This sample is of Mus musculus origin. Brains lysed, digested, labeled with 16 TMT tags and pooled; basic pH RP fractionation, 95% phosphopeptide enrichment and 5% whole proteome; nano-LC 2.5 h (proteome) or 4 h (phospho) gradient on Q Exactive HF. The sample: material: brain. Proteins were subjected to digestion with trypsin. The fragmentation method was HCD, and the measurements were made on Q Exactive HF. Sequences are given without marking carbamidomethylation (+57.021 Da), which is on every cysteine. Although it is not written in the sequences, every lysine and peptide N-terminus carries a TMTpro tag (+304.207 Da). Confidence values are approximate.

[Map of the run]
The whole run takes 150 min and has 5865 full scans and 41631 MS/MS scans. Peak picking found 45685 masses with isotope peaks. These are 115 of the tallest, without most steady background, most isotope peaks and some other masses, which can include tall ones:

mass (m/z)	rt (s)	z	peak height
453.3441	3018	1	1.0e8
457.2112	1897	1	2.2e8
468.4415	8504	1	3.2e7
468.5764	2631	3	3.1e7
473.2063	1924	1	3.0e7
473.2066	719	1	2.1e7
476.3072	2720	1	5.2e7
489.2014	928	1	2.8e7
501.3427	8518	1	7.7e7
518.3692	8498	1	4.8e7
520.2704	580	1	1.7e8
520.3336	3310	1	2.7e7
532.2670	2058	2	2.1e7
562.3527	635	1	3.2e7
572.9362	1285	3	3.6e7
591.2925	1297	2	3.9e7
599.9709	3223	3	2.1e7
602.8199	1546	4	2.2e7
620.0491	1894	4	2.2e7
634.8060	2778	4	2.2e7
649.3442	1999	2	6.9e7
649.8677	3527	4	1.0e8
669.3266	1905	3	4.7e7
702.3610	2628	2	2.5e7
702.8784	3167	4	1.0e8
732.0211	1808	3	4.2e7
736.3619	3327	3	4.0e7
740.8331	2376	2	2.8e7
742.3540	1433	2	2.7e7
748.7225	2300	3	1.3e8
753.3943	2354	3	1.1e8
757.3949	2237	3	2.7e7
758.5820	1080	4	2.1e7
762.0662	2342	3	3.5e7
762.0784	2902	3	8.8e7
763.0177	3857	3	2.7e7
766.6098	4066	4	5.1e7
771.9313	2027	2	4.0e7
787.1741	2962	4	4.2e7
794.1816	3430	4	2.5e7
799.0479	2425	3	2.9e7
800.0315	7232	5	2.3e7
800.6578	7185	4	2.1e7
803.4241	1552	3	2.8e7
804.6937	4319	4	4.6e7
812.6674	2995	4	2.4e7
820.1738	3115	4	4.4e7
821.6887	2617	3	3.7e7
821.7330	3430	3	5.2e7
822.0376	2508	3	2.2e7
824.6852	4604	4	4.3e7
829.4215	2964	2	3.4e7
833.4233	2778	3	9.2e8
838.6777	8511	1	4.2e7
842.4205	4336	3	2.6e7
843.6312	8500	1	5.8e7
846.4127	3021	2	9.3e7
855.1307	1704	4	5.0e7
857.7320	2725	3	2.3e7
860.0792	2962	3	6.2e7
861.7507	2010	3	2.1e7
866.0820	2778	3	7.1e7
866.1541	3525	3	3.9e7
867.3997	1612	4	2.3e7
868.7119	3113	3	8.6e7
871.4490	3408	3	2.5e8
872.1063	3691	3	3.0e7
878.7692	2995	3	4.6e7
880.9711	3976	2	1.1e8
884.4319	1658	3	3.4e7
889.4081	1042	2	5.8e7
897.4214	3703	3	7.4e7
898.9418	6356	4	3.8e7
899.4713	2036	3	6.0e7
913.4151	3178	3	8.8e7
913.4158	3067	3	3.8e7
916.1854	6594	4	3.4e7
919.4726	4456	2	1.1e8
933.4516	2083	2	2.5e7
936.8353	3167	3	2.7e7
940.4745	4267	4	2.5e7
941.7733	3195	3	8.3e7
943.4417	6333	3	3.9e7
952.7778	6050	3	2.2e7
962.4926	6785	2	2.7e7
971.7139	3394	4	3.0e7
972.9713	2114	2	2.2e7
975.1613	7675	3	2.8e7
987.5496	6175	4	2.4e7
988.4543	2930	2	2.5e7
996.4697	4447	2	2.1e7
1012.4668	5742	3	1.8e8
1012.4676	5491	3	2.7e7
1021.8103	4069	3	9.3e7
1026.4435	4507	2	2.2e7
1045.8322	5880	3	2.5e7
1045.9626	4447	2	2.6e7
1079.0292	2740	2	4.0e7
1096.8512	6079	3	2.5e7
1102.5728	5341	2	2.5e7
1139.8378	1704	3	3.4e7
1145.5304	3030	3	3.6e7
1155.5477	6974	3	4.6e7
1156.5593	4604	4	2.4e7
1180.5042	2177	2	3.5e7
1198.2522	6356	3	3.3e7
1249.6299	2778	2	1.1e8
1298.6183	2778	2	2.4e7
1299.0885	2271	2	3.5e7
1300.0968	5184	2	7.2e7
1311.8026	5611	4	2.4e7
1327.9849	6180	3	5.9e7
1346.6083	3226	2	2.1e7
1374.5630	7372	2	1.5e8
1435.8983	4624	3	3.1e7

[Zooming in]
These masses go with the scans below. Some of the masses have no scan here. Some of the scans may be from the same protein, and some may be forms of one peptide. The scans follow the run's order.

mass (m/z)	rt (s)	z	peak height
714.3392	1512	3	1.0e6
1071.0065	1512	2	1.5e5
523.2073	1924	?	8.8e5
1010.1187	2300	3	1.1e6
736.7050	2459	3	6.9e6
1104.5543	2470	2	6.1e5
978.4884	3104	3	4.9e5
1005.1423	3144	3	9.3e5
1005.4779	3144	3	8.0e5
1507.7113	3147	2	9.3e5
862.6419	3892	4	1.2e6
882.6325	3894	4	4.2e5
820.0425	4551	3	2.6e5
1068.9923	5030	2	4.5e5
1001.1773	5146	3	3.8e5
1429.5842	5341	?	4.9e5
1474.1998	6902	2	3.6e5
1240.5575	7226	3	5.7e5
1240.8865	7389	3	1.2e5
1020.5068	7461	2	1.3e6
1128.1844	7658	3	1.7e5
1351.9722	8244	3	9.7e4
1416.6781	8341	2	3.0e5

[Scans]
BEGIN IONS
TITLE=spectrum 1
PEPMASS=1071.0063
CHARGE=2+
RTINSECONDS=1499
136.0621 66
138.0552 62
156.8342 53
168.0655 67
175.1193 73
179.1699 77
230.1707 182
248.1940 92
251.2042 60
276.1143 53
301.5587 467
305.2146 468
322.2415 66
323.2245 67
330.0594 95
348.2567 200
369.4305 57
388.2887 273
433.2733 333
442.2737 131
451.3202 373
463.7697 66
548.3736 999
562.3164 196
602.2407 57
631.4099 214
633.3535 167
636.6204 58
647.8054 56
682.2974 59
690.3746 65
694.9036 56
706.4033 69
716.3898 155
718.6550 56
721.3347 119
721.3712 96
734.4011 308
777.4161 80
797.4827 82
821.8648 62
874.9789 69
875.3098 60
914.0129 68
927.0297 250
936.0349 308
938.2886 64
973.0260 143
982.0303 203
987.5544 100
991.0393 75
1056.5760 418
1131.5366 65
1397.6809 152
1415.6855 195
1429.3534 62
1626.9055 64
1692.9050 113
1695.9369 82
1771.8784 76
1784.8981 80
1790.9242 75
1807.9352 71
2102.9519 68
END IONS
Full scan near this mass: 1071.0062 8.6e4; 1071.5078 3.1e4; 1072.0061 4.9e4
Ranking: {"QEATPRS(+79.97)PCT(+79.97)PK picked at isotope +1": 0.90}
Fragment matches:
  305.2146 cleaved tag
  433.2733 b1
  451.3202 y1
  548.3736 y2
  562.3164 b2
  631.4099 y3-H3PO4
  633.3535 b3
  706.4033 a4
  716.3898 b4-H2O
  734.4011 b4
  987.5544 b6
  1056.5760 b7-H3PO4

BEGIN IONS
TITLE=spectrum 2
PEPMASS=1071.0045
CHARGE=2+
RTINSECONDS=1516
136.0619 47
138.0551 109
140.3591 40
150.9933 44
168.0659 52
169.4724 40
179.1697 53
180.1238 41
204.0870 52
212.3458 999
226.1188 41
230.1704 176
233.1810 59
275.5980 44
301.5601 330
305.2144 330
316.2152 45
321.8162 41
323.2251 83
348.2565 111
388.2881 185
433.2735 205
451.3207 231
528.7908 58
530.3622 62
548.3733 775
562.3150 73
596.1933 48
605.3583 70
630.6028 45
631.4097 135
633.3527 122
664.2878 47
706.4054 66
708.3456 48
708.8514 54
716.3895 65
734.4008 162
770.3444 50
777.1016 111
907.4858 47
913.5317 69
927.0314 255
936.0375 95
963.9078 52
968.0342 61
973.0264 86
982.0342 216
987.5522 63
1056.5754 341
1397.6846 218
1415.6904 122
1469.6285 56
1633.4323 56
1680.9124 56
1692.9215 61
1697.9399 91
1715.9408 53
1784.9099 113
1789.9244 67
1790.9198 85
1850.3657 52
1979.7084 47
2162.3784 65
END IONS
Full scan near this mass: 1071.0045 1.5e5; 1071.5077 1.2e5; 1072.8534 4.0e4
Ranking: {"QEATPRS(+79.97)PCT(+79.97)PK picked at isotope +1": 0.90}
Fragment matches:
  305.2144 cleaved tag
  433.2735 b1
  451.3207 y1
  528.7908 b7-H3PO4++
  530.3622 y2-H2O
  548.3733 y2
  562.3150 b2
  605.3583 a3
  631.4097 y3-H3PO4
  633.3527 b3
  706.4054 a4
  716.3895 b4-H2O
  734.4008 b4
  987.5522 b6
  1056.5754 b7-H3PO4

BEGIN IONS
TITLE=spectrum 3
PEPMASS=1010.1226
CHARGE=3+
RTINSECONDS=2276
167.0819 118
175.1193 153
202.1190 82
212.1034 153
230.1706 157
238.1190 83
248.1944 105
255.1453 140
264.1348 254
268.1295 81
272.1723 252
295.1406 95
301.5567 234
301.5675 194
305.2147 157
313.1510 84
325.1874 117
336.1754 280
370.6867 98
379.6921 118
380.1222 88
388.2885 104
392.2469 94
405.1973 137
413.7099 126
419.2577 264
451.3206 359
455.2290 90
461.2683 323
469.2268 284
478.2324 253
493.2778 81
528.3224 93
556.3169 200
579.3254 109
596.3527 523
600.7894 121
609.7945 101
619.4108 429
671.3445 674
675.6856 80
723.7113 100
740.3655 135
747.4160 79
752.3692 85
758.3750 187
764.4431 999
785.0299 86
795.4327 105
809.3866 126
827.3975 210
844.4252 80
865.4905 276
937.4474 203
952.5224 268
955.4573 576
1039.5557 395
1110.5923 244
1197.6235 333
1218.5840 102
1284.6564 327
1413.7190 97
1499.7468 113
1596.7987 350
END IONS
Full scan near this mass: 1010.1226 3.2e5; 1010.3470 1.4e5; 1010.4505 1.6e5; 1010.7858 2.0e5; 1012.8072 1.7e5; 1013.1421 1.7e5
Ranking: {"NHDSS(+79.97)QPTT(+79.97)PSQSSASSTPAPNLPR": 0.80, "NHDSS(+79.97)QPT(+79.97)TPSQSSASSTPAPNLPR": 0.10, "NHDS(+79.97)SQPTT(+79.97)PSQSSASSTPAPNLPR": 0.05}
Same sequence; the site is what is uncertain.
Fragment matches for the first candidate:
  175.1193 y1
  212.1034 int PN
  255.1453 y2-NH3
  272.1723 y2
  295.1406 int PSQ-H2O
  305.2147 cleaved tag
  313.1510 int PSQ
  325.1874 int PNL
  336.1754 b3++
  370.6867 b4-H2O++
  379.6921 b4++
  380.1222 int PTT(+79.97)
  419.2577 b1
  478.2324 b6-H3PO4++
  493.2778 int PAPNL
  528.3224 a2
  556.3169 b2
  579.3254 y5-NH3
  596.3527 y5
  671.3445 b3
  740.3655 b4-H2O
  747.4160 y7-NH3
  758.3750 b4
  764.4431 y7
  827.3975 b5-H3PO4
  865.4905 y8
  952.5224 y9
  955.4573 b6-H3PO4
  1039.5557 y10
  1110.5923 y11
  1197.6235 y12
  1284.6564 y13
  1499.7468 y15
  1596.7987 y16

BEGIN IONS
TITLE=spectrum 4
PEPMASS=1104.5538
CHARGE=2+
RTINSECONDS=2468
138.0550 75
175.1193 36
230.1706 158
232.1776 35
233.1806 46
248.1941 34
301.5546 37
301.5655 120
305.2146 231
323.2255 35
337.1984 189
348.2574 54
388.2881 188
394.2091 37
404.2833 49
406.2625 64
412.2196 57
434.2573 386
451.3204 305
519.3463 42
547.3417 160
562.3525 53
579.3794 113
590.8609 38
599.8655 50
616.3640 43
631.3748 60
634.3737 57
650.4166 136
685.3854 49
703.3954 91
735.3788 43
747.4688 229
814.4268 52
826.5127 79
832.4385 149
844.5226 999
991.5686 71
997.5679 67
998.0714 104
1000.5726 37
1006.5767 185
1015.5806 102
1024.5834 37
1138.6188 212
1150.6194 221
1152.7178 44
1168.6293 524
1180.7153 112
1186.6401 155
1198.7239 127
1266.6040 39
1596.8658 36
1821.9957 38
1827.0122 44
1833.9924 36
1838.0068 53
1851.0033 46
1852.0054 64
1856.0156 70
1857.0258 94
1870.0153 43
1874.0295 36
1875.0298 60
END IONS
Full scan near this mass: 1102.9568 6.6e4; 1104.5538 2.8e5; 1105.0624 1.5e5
Ranking: {"ELSS(+79.97)EPRT(+79.97)PPAQK": 0.95}
Fragment matches:
  305.2146 cleaved tag
  394.2091 int PPAQ
  406.2625 a1
  434.2573 b1
  451.3204 y1
  519.3463 a2
  547.3417 b2
  562.3525 y2-NH3
  579.3794 y2
  590.8609 y8-H3PO4++
  616.3640 b3-H2O
  634.3737 b3
  650.4166 y3
  703.3954 b4-H3PO4
  747.4688 y4
  832.4385 b5-H3PO4
  844.5226 y5
  1180.7153 y8-H3PO4
  1266.6040 b8-H3PO4

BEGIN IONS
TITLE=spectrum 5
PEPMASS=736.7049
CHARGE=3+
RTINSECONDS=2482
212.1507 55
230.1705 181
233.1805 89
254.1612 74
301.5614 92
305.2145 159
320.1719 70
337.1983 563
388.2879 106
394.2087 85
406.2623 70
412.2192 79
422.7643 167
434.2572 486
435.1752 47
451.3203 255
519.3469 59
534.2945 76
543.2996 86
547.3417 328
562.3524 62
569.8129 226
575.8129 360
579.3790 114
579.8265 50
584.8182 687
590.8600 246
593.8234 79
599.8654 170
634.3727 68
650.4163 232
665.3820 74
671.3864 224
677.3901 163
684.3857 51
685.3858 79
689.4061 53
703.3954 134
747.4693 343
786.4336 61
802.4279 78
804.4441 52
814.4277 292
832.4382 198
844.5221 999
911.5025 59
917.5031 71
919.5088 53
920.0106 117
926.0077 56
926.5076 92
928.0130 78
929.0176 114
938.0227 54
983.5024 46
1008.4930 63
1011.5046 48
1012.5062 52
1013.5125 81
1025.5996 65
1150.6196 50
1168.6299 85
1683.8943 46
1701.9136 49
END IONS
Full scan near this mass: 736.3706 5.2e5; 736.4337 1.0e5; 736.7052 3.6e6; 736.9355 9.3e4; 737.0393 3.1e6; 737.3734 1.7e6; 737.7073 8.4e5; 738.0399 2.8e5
Same neutral mass as scan 4, at another charge and at about the same time. Shared peaks include that scan's b1, b2, b3, y1, y2, y3, y4 and y5.
Ranking: {"ELSS(+79.97)EPRT(+79.97)PPAQK": 0.95}
Fragment matches:
  254.1612 int PR
  305.2145 cleaved tag
  394.2087 int PPAQ
  406.2623 a1
  422.7643 y5++
  434.2572 b1
  435.1752 int PRT(+79.97)
  451.3203 y1
  519.3469 a2
  543.2996 b7-H3PO4++
  547.3417 b2
  562.3524 y2-NH3
  579.3790 y2
  590.8600 y8-H3PO4++
  634.3727 b3
  650.4163 y3
  703.3954 b4-H3PO4
  747.4693 y4
  832.4382 b5-H3PO4
  844.5221 y5

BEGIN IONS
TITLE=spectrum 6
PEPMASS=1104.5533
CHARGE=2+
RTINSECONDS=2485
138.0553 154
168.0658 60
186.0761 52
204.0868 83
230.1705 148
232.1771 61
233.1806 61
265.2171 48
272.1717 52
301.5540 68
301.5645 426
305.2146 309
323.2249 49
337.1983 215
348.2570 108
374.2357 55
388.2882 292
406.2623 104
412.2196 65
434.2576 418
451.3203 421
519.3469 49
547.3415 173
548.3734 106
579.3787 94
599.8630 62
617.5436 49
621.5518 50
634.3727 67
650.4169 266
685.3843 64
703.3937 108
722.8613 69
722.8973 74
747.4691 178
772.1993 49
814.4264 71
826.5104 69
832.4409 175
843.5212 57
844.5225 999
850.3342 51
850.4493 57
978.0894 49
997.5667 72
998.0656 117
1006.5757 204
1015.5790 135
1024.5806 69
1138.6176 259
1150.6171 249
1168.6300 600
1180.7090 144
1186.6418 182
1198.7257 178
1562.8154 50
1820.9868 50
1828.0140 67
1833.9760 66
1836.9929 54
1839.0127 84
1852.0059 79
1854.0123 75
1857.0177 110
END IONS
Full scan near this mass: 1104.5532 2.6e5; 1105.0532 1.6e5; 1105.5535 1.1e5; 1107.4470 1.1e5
The same neutral mass as scan 5, in a different charge state and at about the same time. The peaks in common include scan 5's b1, b2, b3, y1, y2, y3, y4 and y5.
Ranking: {"ELSS(+79.97)EPRT(+79.97)PPAQK": 0.95}
Fragment matches:
  305.2146 cleaved tag
  406.2623 a1
  434.2576 b1
  451.3203 y1
  519.3469 a2
  547.3415 b2
  579.3787 y2
  634.3727 b3
  650.4169 y3
  703.3937 b4-H3PO4
  747.4691 y4
  832.4409 b5-H3PO4
  844.5225 y5
  1180.7090 y8-H3PO4

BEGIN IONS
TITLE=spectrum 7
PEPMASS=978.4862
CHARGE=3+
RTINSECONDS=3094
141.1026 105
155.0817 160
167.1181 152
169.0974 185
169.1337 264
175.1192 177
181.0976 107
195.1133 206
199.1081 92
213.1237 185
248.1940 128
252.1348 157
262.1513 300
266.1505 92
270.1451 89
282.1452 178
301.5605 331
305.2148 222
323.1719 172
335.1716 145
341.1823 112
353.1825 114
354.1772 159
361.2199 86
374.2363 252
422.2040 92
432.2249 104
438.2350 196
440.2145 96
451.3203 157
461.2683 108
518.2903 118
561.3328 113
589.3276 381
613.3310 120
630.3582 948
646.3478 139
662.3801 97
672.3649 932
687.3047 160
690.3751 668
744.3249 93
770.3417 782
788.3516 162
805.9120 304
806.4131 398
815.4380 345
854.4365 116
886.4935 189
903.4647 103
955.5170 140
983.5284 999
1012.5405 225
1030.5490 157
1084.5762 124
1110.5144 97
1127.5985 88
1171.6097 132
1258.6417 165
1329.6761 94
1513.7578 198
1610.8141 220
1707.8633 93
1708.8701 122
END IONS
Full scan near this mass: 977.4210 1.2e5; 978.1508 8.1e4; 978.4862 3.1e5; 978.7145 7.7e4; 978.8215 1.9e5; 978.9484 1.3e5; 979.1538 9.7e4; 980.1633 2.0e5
Ranking: {"S(+79.97)SGATPVSGPPPPSASSTPAGQPTAVSR picked at isotope +1": 0.85, "SS(+79.97)GATPVSGPPPPSASSTPAGQPTAVSR picked at isotope +1": 0.15}
Same sequence; the site is what is uncertain.
Fragment matches for the first candidate:
  141.1026 int PA-CO
  155.0817 int GP
  167.1181 int PP-CO
  169.0974 int PA
  175.1192 y1
  181.0976 int TP-H2O
  195.1133 int PP
  199.1081 int TP
  252.1348 int GPP
  262.1513 y2
  270.1451 int ATP
  282.1452 int PPS
  305.2148 cleaved tag
  341.1823 int PVSG
  353.1825 int PPSA
  354.1772 int PAGQ
  361.2199 y3
  438.2350 int PVSGP
  440.2145 int PPSAS
  461.2683 b2-H3PO4
  518.2903 b3-H3PO4
  589.3276 b4-H3PO4
  613.3310 y6-NH3
  630.3582 y6
  687.3047 b4
  690.3751 b5-H3PO4
  770.3417 b5-H2O
  788.3516 b5
  805.9120 y17++
  806.4131 y17++ M+1
  815.4380 y8
  854.4365 y18++
  886.4935 b7-H3PO4
  983.5284 y10
  1030.5490 b9-H3PO4
  1084.5762 y11
  1110.5144 b9-H2O
  1127.5985 b10-H3PO4
  1171.6097 y12
  1258.6417 y13
  1329.6761 y14
  1513.7578 y16
  1610.8141 y17
  1707.8633 y18
  1708.8701 y18 M+1

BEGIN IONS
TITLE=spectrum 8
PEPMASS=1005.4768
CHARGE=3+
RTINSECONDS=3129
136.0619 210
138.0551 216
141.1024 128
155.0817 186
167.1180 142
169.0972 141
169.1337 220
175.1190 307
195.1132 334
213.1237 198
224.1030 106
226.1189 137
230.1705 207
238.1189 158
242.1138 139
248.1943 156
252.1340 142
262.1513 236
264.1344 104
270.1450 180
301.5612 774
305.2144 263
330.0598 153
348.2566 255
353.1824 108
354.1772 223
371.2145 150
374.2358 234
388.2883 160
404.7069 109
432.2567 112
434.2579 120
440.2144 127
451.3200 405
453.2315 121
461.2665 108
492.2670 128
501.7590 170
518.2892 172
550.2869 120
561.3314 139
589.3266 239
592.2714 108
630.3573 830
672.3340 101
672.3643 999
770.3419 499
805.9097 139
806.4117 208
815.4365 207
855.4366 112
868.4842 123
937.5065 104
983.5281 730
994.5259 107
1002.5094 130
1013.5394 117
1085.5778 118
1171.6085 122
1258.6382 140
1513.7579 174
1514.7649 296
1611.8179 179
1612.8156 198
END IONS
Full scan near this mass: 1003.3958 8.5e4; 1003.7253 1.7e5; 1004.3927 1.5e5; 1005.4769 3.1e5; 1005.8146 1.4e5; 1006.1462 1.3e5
Ranking: {"S(+79.97)SGAT(+79.97)PVSGPPPPSASSTPAGQPTAVSR picked at isotope +2": 0.70, "SS(+79.97)GAT(+79.97)PVSGPPPPSASSTPAGQPTAVSR picked at isotope +2": 0.25}
Same sequence; the site is what is uncertain.
Fragment matches for the first candidate:
  175.1190 y1
  224.1030 int SGP-H2O
  226.1189 int PAG
  242.1138 int SGP
  252.1340 int GPP
  262.1513 y2
  270.1450 int TPA
  305.2144 cleaved tag
  353.1824 int PPSA
  354.1772 int PAGQ
  432.2567 y4
  440.2144 int PPSAS
  461.2665 b2-H3PO4
  492.2670 y10++
  518.2892 b3-H3PO4
  589.3266 b4-H3PO4
  630.3573 y6
  770.3419 b5-H3PO4
  805.9097 y17++
  806.4117 y17++ M+1
  815.4365 y8
  983.5281 y10
  1171.6085 y12
  1258.6382 y13
  1513.7579 y16
  1514.7649 y16 M+1

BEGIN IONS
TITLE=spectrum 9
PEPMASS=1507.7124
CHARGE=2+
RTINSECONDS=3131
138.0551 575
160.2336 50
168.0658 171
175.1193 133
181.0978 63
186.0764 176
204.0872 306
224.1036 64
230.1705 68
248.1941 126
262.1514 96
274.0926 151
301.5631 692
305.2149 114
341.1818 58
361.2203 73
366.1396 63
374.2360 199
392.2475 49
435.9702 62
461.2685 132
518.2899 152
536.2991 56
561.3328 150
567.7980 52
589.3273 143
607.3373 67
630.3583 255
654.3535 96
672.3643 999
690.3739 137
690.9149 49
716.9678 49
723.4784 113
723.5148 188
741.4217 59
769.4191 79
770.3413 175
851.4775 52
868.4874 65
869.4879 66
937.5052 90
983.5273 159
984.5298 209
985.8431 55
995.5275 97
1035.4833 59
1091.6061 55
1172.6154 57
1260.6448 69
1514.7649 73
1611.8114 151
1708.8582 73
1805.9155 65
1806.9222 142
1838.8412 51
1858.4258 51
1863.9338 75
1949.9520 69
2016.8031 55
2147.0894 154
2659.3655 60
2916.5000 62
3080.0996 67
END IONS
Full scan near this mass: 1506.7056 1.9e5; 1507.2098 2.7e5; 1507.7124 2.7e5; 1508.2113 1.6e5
Ranking: {"SS(+79.97)GATPVSGPPPPSASST(+79.97)PAGQPTAVSR picked at isotope +2": 0.25, "SS(+79.97)GATPVS(+79.97)GPPPPSASSTPAGQPTAVSR picked at isotope +2": 0.15, "SS(+79.97)GATPVSGPPPPS(+79.97)ASSTPAGQPTAVSR picked at isotope +2": 0.05, "SS(+79.97)GATPVSGPPPPSASS(+79.97)TPAGQPTAVSR picked at isotope +2": 0.05}
Same sequence; the site is what is uncertain.
Fragment matches for the first candidate:
  175.1193 y1
  262.1514 y2
  305.2149 cleaved tag
  361.2203 y3
  392.2475 b1
  461.2685 b2-H3PO4
  518.2899 b3-H3PO4
  589.3273 b4-H3PO4
  630.3583 y6
  690.3739 b5-H3PO4
  770.3413 b5-H2O
  983.5273 y10
  984.5298 y10 M+1

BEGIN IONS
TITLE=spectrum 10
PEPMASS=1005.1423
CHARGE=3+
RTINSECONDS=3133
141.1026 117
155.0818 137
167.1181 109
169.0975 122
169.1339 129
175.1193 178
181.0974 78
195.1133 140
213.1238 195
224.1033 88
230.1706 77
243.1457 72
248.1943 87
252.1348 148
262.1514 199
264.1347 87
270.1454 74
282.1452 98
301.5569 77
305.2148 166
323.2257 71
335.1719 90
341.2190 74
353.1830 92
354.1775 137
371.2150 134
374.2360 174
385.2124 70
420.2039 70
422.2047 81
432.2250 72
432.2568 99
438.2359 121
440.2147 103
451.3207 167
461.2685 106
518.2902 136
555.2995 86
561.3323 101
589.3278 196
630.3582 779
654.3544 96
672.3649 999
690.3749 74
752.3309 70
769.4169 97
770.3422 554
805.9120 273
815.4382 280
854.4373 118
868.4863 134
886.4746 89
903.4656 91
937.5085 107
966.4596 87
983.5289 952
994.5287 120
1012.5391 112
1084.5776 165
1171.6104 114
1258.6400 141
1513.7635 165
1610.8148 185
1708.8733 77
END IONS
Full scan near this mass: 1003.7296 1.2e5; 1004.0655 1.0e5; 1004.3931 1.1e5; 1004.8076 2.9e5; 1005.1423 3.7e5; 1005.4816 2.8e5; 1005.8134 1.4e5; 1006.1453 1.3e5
Ranking: {"S(+79.97)SGAT(+79.97)PVSGPPPPSASSTPAGQPTAVSR picked at isotope +1": 0.55, "S(+79.97)SGATPVS(+79.97)GPPPPSASSTPAGQPTAVSR picked at isotope +1": 0.25, "SS(+79.97)GAT(+79.97)PVSGPPPPSASSTPAGQPTAVSR picked at isotope +1": 0.15, "SS(+79.97)GATPVS(+79.97)GPPPPSASSTPAGQPTAVSR picked at isotope +1": 0.05}
Same sequence; the site is what is uncertain.
Fragment matches for the first candidate:
  141.1026 int PA-CO
  155.0818 int GP
  167.1181 int PP-CO
  169.0975 int PA
  175.1193 y1
  195.1133 int PP
  252.1348 int GPP
  262.1514 y2
  264.1347 int PPS-H2O
  270.1454 int TPA
  282.1452 int PPS
  305.2148 cleaved tag
  353.1830 int PPSA
  354.1775 int PAGQ
  432.2568 y4
  438.2359 int PVSGP
  440.2147 int PPSAS
  461.2685 b2-H3PO4
  518.2902 b3-H3PO4
  589.3278 b4-H3PO4
  630.3582 y6
  770.3422 b5-H3PO4
  805.9120 y17++
  815.4382 y8
  854.4373 y18++
  886.4746 y9
  966.4596 b7-H3PO4
  983.5289 y10
  1084.5776 y11
  1171.6104 y12
  1258.6400 y13
  1513.7635 y16
  1610.8148 y17

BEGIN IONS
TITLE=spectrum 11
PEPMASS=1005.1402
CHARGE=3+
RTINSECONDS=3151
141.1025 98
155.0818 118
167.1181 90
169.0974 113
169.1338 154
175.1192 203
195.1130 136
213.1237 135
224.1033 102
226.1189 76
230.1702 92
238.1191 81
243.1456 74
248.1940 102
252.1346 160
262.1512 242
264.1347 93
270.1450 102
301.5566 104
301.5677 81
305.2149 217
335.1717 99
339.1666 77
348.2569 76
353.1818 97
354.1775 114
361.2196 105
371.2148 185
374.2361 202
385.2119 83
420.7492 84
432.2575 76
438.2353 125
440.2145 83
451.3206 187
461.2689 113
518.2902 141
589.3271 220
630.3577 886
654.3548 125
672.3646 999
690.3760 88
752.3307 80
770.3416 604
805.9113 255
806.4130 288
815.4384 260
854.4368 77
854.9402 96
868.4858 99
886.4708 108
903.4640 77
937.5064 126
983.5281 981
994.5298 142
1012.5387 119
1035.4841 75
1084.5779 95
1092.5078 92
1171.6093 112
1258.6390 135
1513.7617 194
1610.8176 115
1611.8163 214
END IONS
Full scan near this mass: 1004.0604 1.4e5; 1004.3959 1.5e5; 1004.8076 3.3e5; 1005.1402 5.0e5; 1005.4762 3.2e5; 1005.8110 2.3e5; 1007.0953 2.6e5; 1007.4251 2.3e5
Ranking: {"S(+79.97)SGATPVS(+79.97)GPPPPSASSTPAGQPTAVSR picked at isotope +1": 0.45, "S(+79.97)SGAT(+79.97)PVSGPPPPSASSTPAGQPTAVSR picked at isotope +1": 0.35, "SS(+79.97)GATPVS(+79.97)GPPPPSASSTPAGQPTAVSR picked at isotope +1": 0.10, "SS(+79.97)GAT(+79.97)PVSGPPPPSASSTPAGQPTAVSR picked at isotope +1": 0.10}
Same sequence; the site is what is uncertain.
Fragment matches for the first candidate:
  141.1025 int PA-CO
  155.0818 int GP
  167.1181 int PP-CO
  169.0974 int PA
  175.1192 y1
  195.1130 int PP
  226.1189 int QP
  252.1346 int GPP
  262.1512 y2
  270.1450 int ATP
  305.2149 cleaved tag
  353.1818 int PPSA
  354.1775 int PAGQ
  361.2196 y3
  432.2575 y4
  440.2145 int PPSAS
  461.2689 b2-H3PO4
  518.2902 b3-H3PO4
  589.3271 b4-H3PO4
  630.3577 y6
  690.3760 b5-H3PO4
  770.3416 b5-H2O
  805.9113 y17++
  806.4130 y17++ M+1
  815.4384 y8
  854.4368 y18++
  854.9402 y18++ M+1
  886.4708 y9
  983.5281 y10
  1084.5779 y11
  1171.6093 y12
  1258.6390 y13
  1513.7617 y16
  1610.8176 y17
  1611.8163 y17 M+1

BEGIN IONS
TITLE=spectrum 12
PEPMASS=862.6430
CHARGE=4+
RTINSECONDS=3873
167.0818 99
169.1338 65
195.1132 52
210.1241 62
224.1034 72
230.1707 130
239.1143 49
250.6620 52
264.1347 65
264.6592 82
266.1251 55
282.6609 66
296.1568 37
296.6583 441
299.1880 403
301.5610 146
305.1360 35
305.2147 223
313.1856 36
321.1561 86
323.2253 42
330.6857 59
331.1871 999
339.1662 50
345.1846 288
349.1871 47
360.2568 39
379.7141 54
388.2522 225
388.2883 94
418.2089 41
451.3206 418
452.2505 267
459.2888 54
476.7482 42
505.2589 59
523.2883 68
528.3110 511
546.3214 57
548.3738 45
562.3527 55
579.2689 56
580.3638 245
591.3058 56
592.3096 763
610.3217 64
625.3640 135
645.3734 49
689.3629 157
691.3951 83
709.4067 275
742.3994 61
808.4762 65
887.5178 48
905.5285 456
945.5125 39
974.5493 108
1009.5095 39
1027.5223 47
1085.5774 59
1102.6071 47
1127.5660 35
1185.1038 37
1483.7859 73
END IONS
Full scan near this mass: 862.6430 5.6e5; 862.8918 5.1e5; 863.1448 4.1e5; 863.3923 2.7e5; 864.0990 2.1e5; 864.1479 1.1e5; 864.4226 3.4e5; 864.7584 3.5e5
Ranking: {"M(+15.99)AS(+79.97)PPPSGPPSAAHT(+79.97)PFHQS(+79.97)PVEEK": 0.80, "M(+15.99)AS(+79.97)PPPSGPPS(+79.97)AAHTPFHQS(+79.97)PVEEK": 0.15}
Same sequence; the site is what is uncertain.
Fragment matches for the first candidate:
  305.2147 cleaved tag
  339.1662 int PPSG
  451.3206 y1
  452.2505 b1
  459.2888 b2-CH4SO
  523.2883 b2
  562.3527 y2-H2O
  580.3638 y2
  592.3096 b3-H3PO4
  689.3629 b4-H3PO4
  691.3951 y3-H2O
  709.4067 y3
  742.3994 y10-H3PO4++
  808.4762 y4
  887.5178 y5-H2O
  905.5285 y5
  974.5493 y6-H3PO4
  1027.5223 b8-H3PO4
  1102.6071 y7-H3PO4
  1483.7859 y10-H3PO4

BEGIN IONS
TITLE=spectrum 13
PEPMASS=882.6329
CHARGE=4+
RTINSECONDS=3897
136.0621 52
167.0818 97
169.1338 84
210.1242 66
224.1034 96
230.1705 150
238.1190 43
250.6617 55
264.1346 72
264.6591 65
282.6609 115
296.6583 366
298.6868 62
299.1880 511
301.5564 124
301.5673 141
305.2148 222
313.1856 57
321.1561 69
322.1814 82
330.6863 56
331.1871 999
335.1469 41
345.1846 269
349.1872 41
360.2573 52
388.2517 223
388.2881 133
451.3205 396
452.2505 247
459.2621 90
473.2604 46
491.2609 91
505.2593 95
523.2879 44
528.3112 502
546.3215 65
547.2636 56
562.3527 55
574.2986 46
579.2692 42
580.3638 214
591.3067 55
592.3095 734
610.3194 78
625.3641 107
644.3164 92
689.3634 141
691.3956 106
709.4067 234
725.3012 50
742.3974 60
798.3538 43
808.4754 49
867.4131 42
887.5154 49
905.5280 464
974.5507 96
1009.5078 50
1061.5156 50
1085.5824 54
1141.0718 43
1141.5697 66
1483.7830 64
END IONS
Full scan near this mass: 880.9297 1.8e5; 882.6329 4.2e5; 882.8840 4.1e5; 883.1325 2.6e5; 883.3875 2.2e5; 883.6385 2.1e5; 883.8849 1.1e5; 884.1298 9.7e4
Ranking: {"M(+15.99)AS(+79.97)PPPS(+79.97)GPPSAAHT(+79.97)PFHQS(+79.97)PVEEK": 0.55, "M(+15.99)AS(+79.97)PPPSGPPS(+79.97)AAHT(+79.97)PFHQS(+79.97)PVEEK": 0.35, "M(+15.99)AS(+79.97)PPPS(+79.97)GPPS(+79.97)AAHTPFHQS(+79.97)PVEEK": 0.05}
Same sequence; the site is what is uncertain.
Fragment matches for the first candidate:
  305.2148 cleaved tag
  451.3205 y1
  452.2505 b1
  523.2879 b2
  562.3527 y2-H2O
  580.3638 y2
  592.3095 b3-H3PO4
  689.3634 b4-H3PO4
  691.3956 y3-H2O
  709.4067 y3
  742.3974 y10-H3PO4++
  808.4754 y4
  887.5154 y5-H2O
  905.5280 y5
  974.5507 y6-H3PO4
  1483.7830 y10-H3PO4

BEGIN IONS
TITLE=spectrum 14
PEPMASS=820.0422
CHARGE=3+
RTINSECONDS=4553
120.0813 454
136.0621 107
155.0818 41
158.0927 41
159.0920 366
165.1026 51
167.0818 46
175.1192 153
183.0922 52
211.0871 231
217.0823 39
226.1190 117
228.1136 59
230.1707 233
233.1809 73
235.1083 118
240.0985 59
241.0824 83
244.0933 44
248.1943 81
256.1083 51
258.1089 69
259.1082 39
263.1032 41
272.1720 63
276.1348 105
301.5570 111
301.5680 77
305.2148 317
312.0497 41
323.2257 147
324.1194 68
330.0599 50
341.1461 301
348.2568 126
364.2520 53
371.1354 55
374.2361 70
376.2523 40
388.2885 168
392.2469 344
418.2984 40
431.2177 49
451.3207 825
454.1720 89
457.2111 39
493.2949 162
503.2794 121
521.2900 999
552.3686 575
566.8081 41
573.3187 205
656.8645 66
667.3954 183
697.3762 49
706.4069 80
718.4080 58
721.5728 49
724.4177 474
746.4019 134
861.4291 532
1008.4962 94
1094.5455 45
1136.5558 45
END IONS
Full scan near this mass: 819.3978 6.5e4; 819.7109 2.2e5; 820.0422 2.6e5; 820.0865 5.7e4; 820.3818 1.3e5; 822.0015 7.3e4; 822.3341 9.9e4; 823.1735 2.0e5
Ranking: {"SEPQDFQEDS(+79.97)WGDTK picked at isotope +1": 0.99}
Fragment matches:
  120.0813 Imm-F
  159.0920 Imm-W
  217.0823 int DT
  226.1190 int PQ
  235.1083 int DF-CO
  240.0985 int QE-H2O
  244.0933 int QD
  258.1089 int QE
  263.1032 int DF
  276.1348 int FQ
  305.2148 cleaved tag
  341.1461 int PQD
  364.2520 a1
  392.2469 b1
  451.3207 y1
  493.2949 a2
  503.2794 b2-H2O
  521.2900 b2
  552.3686 y2
  667.3954 y3
  706.4069 y4-H2O
  718.4080 a4
  724.4177 y4
  746.4019 b4
  861.4291 b5
  1008.4962 b6
  1094.5455 y7-H3PO4
  1136.5558 b7

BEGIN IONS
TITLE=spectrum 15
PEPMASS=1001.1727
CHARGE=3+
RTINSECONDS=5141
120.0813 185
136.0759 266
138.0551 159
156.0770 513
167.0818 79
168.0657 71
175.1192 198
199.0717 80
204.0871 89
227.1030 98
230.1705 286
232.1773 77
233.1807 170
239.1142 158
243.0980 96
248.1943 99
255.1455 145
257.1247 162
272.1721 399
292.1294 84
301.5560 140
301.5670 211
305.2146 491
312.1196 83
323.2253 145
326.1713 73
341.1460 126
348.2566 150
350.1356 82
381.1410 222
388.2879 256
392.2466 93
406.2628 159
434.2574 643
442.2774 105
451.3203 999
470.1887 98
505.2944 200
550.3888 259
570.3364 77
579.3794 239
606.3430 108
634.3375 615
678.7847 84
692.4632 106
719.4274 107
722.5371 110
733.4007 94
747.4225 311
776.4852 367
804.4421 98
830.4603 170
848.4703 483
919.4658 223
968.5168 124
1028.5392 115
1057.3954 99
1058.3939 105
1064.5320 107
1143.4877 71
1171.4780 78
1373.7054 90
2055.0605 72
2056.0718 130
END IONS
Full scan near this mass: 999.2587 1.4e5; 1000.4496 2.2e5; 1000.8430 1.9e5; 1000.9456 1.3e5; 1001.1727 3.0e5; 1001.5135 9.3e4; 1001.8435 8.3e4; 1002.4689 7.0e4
Ranking: {"EAELTPEN(+0.98)IAAAREES(+79.97)EPEVK": 0.75, "EAELTPENIAAAREES(+79.97)EPEVK picked at isotope +1": 0.10}
A deamidated peptide is hard to tell from a heavier isotope of the unmodified one.
Fragment matches for the first candidate:
  227.1030 int PE
  305.2146 cleaved tag
  326.1713 int PEV
  406.2628 a1
  434.2574 b1
  451.3203 y1
  505.2944 b2
  550.3888 y2
  606.3430 a3
  634.3375 b3
  719.4274 a4
  747.4225 b4
  776.4852 y4
  830.4603 b5-H2O
  848.4703 b5
  968.5168 precursor-H3PO4+++
  1028.5392 y16-H3PO4++
  1064.5320 b17-H3PO4++
  1373.7054 b10

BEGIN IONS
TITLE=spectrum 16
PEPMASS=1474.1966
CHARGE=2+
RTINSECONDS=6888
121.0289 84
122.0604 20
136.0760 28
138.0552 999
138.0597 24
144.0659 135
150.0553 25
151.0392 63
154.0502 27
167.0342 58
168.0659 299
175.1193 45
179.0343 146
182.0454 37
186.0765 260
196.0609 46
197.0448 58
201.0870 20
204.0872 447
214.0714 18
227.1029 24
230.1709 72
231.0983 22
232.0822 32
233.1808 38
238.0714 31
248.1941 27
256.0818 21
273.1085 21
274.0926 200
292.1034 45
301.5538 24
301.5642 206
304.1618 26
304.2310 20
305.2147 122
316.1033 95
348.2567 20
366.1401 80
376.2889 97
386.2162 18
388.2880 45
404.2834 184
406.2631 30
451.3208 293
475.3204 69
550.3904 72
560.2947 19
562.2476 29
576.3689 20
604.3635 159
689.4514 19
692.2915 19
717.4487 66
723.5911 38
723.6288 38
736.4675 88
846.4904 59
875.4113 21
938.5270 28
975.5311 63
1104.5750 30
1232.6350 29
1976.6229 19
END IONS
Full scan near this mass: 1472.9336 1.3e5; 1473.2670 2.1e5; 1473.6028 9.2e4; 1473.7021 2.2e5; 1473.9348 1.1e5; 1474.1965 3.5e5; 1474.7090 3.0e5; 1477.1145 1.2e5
Ranking: {"VAELEEEQSQGSSS(+79.97)YSDWVK picked at isotope +1": 0.25, "VAELEEEQSQGSS(+79.97)SYSDWVK picked at isotope +1": 0.25, "VAELEEEQSQGS(+79.97)SSYSDWVK picked at isotope +1": 0.20, "VAELEEEQS(+79.97)QGSSSYSDWVK picked at isotope +1": 0.15}
Same sequence; the site is what is uncertain.
Fragment matches for the first candidate:
  136.0760 Imm-Y
  305.2147 cleaved tag
  376.2889 a1
  404.2834 b1
  451.3208 y1
  475.3204 b2
  550.3904 y2
  576.3689 a3
  604.3635 b3
  689.4514 a4
  717.4487 b4
  736.4675 y3
  846.4904 b5
  938.5270 y5
  975.5311 b6
  1104.5750 b7
  1232.6350 b8

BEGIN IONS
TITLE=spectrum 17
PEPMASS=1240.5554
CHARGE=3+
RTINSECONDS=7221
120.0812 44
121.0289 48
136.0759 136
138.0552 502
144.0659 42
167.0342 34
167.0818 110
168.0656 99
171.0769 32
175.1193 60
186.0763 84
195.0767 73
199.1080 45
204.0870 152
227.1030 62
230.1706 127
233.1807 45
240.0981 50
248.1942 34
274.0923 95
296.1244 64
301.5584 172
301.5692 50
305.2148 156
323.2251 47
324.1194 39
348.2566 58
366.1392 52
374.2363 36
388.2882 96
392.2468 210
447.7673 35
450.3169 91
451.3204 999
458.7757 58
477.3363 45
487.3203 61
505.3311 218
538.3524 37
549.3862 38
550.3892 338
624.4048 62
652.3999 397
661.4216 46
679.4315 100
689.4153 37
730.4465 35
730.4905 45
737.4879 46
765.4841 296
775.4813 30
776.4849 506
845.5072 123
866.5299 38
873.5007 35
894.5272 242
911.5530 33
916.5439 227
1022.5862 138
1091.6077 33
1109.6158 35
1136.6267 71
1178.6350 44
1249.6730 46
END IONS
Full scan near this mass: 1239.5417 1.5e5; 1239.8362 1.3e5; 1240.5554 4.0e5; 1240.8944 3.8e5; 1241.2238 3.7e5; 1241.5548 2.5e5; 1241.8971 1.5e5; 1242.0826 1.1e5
Ranking: {"SLFLEQSS(+79.97)AGQYTNSDEEDGYAS(+79.97)PEVK": 0.60, "SLFLEQSSAGQYTNS(+79.97)DEEDGYAS(+79.97)PEVK": 0.15, "SLFLEQSSAGQY(+79.97)TNSDEEDGYAS(+79.97)PEVK": 0.10, "SLFLEQSSAGQYT(+79.97)NSDEEDGYAS(+79.97)PEVK": 0.05}
Same sequence; the site is what is uncertain.
Fragment matches for the first candidate:
  120.0812 Imm-F
  136.0759 Imm-Y
  199.1080 int PE-CO
  227.1030 int PE
  305.2148 cleaved tag
  392.2468 b1
  451.3204 y1
  458.7757 y6-H3PO4++
  477.3363 a2
  487.3203 b2-H2O
  505.3311 b2
  550.3892 y2
  624.4048 a3
  652.3999 b3
  661.4216 y3-H2O
  679.4315 y3
  737.4879 a4
  765.4841 b4
  776.4849 y4
  845.5072 y5-H3PO4
  866.5299 a5
  894.5272 b5
  916.5439 y6-H3PO4
  1022.5862 b6
  1091.6077 b7-H2O
  1109.6158 b7
  1136.6267 y8-H3PO4
  1178.6350 b8-H3PO4
  1249.6730 b9-H3PO4

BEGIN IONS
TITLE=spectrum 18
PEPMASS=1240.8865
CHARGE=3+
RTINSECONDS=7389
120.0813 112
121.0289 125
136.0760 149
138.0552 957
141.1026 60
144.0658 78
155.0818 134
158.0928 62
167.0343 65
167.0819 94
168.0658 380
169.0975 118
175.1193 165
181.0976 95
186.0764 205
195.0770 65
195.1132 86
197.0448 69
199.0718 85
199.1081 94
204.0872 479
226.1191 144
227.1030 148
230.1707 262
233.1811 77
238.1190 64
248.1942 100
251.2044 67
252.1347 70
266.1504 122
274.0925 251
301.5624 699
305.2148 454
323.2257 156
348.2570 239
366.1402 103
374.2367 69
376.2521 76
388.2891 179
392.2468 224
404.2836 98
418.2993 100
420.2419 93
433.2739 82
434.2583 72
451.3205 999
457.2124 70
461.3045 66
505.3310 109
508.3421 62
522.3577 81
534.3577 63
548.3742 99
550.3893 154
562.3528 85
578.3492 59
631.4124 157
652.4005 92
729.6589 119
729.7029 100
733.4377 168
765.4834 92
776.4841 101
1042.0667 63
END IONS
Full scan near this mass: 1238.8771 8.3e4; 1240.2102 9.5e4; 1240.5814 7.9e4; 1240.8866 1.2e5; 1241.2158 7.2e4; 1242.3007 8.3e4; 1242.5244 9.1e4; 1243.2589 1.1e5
Ranking: {"SLFLEQS(+79.97)SAGQYTNSDEEDGYAS(+79.97)PEVK picked at isotope +1": 0.15, "SLFLEQSSAGQYTNSDEEDGY(+79.97)AS(+79.97)PEVK picked at isotope +1": 0.10, "SLFLEQSS(+79.97)AGQYTNSDEEDGYAS(+79.97)PEVK picked at isotope +1": 0.10, "SLFLEQS(+79.97)S(+79.97)AGQYTN(+0.98)SDEEDGYASPEVK": 0.10}
Fragment matches for the first candidate:
  120.0813 Imm-F
  136.0760 Imm-Y
  305.2148 cleaved tag
  392.2468 b1
  451.3205 y1
  505.3310 b2
  550.3893 y2
  652.4005 b3
  765.4834 b4
  776.4841 y4

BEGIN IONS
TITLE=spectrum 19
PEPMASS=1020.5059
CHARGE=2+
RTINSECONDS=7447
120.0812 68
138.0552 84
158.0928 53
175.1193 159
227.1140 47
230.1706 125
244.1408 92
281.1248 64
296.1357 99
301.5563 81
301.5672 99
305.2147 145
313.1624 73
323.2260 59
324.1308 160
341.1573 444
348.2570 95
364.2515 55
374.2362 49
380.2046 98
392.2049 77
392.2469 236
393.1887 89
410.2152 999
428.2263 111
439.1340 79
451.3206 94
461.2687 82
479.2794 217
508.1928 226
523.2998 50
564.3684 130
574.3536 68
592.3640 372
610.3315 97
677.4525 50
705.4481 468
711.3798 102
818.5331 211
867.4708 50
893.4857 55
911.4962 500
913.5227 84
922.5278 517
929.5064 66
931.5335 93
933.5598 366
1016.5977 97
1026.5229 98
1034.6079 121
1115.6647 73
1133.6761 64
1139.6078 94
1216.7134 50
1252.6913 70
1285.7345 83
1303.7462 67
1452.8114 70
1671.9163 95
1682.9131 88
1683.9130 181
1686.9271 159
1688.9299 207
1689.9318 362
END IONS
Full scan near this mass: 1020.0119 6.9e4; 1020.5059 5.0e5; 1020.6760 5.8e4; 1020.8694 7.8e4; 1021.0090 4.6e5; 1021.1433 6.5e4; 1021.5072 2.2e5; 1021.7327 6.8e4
Ranking: {"SSLLLDTVTS(+79.97)IPSS(+79.97)R": 0.45, "SSLLLDTVT(+79.97)SIPSS(+79.97)R": 0.35, "SSLLLDTVTSIPS(+79.97)S(+79.97)R": 0.15}
Same sequence; the site is what is uncertain.
Fragment matches for the first candidate:
  158.0928 y1-NH3
  175.1193 y1
  244.1408 y2-H3PO4
  305.2147 cleaved tag
  364.2515 a1
  392.2469 b1
  428.2263 y4-H3PO4
  461.2687 b2-H2O
  479.2794 b2
  508.1928 y4-H2O
  564.3684 a3
  574.3536 b3-H2O
  592.3640 b3
  677.4525 a4
  705.4481 b4
  818.5331 b5
  933.5598 b6
  1016.5977 b7-H2O
  1034.6079 b7
  1115.6647 b8-H2O
  1133.6761 b8
  1216.7134 b9-H2O
  1303.7462 b10-H3PO4

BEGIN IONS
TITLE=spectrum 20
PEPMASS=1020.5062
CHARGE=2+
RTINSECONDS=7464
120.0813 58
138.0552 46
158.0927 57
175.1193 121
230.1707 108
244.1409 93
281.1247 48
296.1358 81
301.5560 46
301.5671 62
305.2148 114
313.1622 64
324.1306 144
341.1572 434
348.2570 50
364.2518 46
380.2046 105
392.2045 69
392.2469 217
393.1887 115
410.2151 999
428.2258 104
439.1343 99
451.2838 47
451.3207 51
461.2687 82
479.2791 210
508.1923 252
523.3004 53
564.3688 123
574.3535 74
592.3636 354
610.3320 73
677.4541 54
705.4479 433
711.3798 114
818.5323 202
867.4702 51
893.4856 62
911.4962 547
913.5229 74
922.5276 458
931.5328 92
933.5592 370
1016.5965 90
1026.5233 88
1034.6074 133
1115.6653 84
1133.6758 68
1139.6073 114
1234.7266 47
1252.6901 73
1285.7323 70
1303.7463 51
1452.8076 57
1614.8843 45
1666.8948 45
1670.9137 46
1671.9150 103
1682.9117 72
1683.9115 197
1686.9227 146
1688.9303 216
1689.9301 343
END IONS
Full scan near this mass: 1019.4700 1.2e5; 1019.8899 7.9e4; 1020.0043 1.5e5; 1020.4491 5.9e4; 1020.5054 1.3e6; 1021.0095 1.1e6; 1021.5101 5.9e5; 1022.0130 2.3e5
Ranking: {"SSLLLDTVTS(+79.97)IPSS(+79.97)R": 0.70, "SSLLLDTVTSIPS(+79.97)S(+79.97)R": 0.20}
Same sequence; the site is what is uncertain.
Fragment matches for the first candidate:
  158.0927 y1-NH3
  175.1193 y1
  244.1409 y2-H3PO4
  305.2148 cleaved tag
  364.2518 a1
  392.2469 b1
  428.2258 y4-H3PO4
  451.2838 a2
  461.2687 b2-H2O
  479.2791 b2
  508.1923 y4-H2O
  564.3688 a3
  574.3535 b3-H2O
  592.3636 b3
  677.4541 a4
  705.4479 b4
  818.5323 b5
  933.5592 b6
  1016.5965 b7-H2O
  1034.6074 b7
  1115.6653 b8-H2O
  1133.6758 b8
  1234.7266 b9
  1303.7463 b10-H3PO4

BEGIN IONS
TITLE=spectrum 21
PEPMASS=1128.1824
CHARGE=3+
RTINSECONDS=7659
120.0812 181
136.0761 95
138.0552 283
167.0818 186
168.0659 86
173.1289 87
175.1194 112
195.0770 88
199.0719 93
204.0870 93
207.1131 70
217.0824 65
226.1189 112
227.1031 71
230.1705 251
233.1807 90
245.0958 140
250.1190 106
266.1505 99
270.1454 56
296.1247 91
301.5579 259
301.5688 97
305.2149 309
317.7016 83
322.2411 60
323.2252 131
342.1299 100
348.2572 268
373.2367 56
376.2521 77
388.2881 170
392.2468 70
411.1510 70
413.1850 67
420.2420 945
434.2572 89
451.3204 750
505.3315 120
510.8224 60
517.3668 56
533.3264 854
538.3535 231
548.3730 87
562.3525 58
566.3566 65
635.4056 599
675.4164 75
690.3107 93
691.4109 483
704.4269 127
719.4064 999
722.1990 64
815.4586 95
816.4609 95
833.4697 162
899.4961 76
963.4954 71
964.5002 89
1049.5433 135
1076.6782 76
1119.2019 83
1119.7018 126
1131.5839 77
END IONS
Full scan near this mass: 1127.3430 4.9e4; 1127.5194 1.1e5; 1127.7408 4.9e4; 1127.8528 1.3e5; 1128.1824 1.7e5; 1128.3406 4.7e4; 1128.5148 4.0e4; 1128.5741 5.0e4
Ranking: {"DLWPM(+15.99)VS(+79.97)PEDTQSLSFSEES(+79.97)PSK picked at isotope +2": 0.85, "DLWPM(+15.99)VSPEDTQSLS(+79.97)FSEES(+79.97)PSK picked at isotope +2": 0.05}
Same sequence; the site is what is uncertain.
Fragment matches for the first candidate:
  120.0812 Imm-F
  199.0719 int DT-H2O
  217.0824 int DT
  227.1031 int PE
  245.0958 int PM(+15.99)
  305.2149 cleaved tag
  342.1299 int PED
  392.2468 a1
  420.2420 b1
  451.3204 y1
  505.3315 a2
  533.3264 b2
  538.3535 y2
  635.4056 y3
  691.4109 a3
  704.4269 y4-H3PO4
  719.4064 b3
  816.4609 b4
  833.4697 y5-H3PO4
  899.4961 b5-CH4SO
  963.4954 b5
  964.5002 b5 M+1
  1049.5433 y7-H3PO4
  1131.5839 b7-H3PO4

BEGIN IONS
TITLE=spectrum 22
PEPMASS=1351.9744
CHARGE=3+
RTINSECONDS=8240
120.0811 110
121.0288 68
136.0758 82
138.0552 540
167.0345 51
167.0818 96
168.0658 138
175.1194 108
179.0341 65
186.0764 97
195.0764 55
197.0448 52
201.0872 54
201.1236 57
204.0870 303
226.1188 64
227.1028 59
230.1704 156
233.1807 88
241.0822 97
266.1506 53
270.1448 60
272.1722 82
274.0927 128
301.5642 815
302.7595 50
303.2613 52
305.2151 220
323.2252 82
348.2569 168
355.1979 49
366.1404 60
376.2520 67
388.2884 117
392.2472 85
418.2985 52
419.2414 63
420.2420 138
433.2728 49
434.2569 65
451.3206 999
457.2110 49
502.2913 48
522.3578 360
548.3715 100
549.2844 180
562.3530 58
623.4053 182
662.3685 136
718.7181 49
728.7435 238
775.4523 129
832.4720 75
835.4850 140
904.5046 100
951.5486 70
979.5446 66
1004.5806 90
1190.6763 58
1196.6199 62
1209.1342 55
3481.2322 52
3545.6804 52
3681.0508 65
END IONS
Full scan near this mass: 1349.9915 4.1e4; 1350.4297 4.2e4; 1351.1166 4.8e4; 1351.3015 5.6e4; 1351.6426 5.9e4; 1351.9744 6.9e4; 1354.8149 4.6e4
Ranking: {"DELLGFTDQSFS(+79.97)PEDAESLSVLSVVS(+79.97)PDTAK picked at isotope +2": 0.25, "DELLGFT(+79.97)DQSFSPEDAESLSVLSVVS(+79.97)PDTAK picked at isotope +2": 0.20, "DELLGFTDQSFSPEDAESLSVLS(+79.97)VVS(+79.97)PDTAK picked at isotope +2": 0.20, "DELLGFTDQS(+79.97)FSPEDAESLSVLSVVS(+79.97)PDTAK picked at isotope +2": 0.10}
Same sequence; the site is what is uncertain.
Fragment matches for the first candidate:
  120.0811 Imm-F
  305.2151 cleaved tag
  366.1404 int VVS(+79.97)
  392.2472 a1
  420.2420 b1
  451.3206 y1
  502.2913 y7-H3PO4++
  522.3578 y2
  549.2844 b2
  623.4053 y3
  662.3685 b3
  775.4523 b4
  832.4720 b5
  835.4850 y5
  904.5046 y6-H3PO4
  951.5486 a6
  979.5446 b6

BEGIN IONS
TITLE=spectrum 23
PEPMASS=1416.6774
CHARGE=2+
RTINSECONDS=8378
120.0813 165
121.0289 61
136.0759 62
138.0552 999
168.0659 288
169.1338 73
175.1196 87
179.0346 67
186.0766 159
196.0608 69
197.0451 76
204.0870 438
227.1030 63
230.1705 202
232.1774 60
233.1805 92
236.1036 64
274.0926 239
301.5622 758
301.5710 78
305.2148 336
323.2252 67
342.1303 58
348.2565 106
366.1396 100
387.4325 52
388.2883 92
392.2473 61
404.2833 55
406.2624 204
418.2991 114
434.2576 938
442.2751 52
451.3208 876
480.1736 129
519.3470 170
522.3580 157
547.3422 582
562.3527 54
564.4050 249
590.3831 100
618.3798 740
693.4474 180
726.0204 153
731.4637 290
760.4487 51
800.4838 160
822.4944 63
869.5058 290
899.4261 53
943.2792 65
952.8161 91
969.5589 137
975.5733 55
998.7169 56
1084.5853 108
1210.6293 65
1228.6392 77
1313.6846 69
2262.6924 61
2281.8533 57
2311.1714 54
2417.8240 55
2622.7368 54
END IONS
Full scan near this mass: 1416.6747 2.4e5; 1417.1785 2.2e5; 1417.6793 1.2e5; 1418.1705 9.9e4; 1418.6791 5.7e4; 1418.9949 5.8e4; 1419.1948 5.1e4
Ranking: {"ELALS(+79.97)S(+79.97)PEDLTQDFEELK": 0.75, "ELALSS(+79.97)PEDLT(+79.97)QDFEELK": 0.15, "ELALS(+79.97)SPEDLT(+79.97)QDFEELK": 0.10}
Same sequence; the site is what is uncertain.
Fragment matches for the first candidate:
  120.0813 Imm-F
  227.1030 int PE
  305.2148 cleaved tag
  342.1303 int PED
  406.2624 a1
  434.2576 b1
  451.3208 y1
  519.3470 a2
  547.3422 b2
  564.4050 y2
  590.3831 a3
  618.3798 b3
  693.4474 y3
  731.4637 b4
  800.4838 b5-H3PO4
  822.4944 y4
  969.5589 y5
  1084.5853 y6
  1313.6846 y8

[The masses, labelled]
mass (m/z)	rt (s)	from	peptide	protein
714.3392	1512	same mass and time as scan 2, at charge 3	QEATPRS(+79.97)PCT(+79.97)PK picked at isotope +1	Map1a
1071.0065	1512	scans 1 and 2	QEATPRS(+79.97)PCT(+79.97)PK picked at isotope +1	Map1a
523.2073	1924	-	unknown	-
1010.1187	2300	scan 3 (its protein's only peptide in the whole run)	NHDSS(+79.97)QPTT(+79.97)PSQSSASSTPAPNLPR (site uncertain)	Mvb12b (rests on one peptide)
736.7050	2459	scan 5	ELSS(+79.97)EPRT(+79.97)PPAQK	Map1a
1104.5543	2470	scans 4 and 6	ELSS(+79.97)EPRT(+79.97)PPAQK	Map1a
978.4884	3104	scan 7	S(+79.97)SGATPVSGPPPPSASSTPAGQPTAVSR picked at isotope +1 (site uncertain)	Srcin1
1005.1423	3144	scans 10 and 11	S(+79.97)SGAT(+79.97)PVSGPPPPSASSTPAGQPTAVSR picked at isotope +1 (site uncertain)	Srcin1
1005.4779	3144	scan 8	S(+79.97)SGAT(+79.97)PVSGPPPPSASSTPAGQPTAVSR picked at isotope +2 (site uncertain)	Srcin1
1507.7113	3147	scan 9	SS(+79.97)GATPVSGPPPPSASST(+79.97)PAGQPTAVSR picked at isotope +2 (only a guess)	Srcin1, if the peptide is right
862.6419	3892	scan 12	M(+15.99)AS(+79.97)PPPSGPPSAAHT(+79.97)PFHQS(+79.97)PVEEK (site uncertain)	Map1a
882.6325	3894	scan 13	M(+15.99)AS(+79.97)PPPS(+79.97)GPPSAAHT(+79.97)PFHQS(+79.97)PVEEK (site uncertain)	Map1a
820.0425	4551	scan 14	SEPQDFQEDS(+79.97)WGDTK picked at isotope +1	Map1a
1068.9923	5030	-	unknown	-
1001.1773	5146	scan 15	EAELTPEN(+0.98)IAAAREES(+79.97)EPEVK (uncertain)	Map1a
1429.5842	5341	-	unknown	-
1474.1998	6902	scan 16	VAELEEEQSQGSSS(+79.97)YSDWVK picked at isotope +1 (only a guess)	Map1a, if the peptide is right
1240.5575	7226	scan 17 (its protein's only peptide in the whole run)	SLFLEQSS(+79.97)AGQYTNSDEEDGYAS(+79.97)PEVK (site uncertain)	Rimbp2 (rests on one peptide)
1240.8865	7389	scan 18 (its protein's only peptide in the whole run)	SLFLEQS(+79.97)SAGQYTNSDEEDGYAS(+79.97)PEVK picked at isotope +1 (only a guess)	Rimbp2, if the peptide is right (rests on one peptide)
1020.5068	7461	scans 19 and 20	SSLLLDTVTS(+79.97)IPSS(+79.97)R (site uncertain)	Map1a
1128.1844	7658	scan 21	DLWPM(+15.99)VS(+79.97)PEDTQSLSFSEES(+79.97)PSK picked at isotope +2 (site uncertain)	Map1a
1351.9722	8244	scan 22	DELLGFTDQSFS(+79.97)PEDAESLSVLSVVS(+79.97)PDTAK picked at isotope +2 (only a guess)	Map1a, if the peptide is right
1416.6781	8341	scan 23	ELALS(+79.97)S(+79.97)PEDLTQDFEELK (site uncertain)	Map1a

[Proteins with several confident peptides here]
- Scans 1, 2, 4, 5, 6, 12, 13, 14, 15, 19, 20, 21 and 23: 8 peptides of Microtubule-associated protein 1A (Map1a, Q9QYR6). These scans cover residues 497-509, 522-539, 629-649, 864-878, 989-1028, 1153-1164 and 1171-1193 of its 2776 residues. Scans 16 and 22 may belong here too.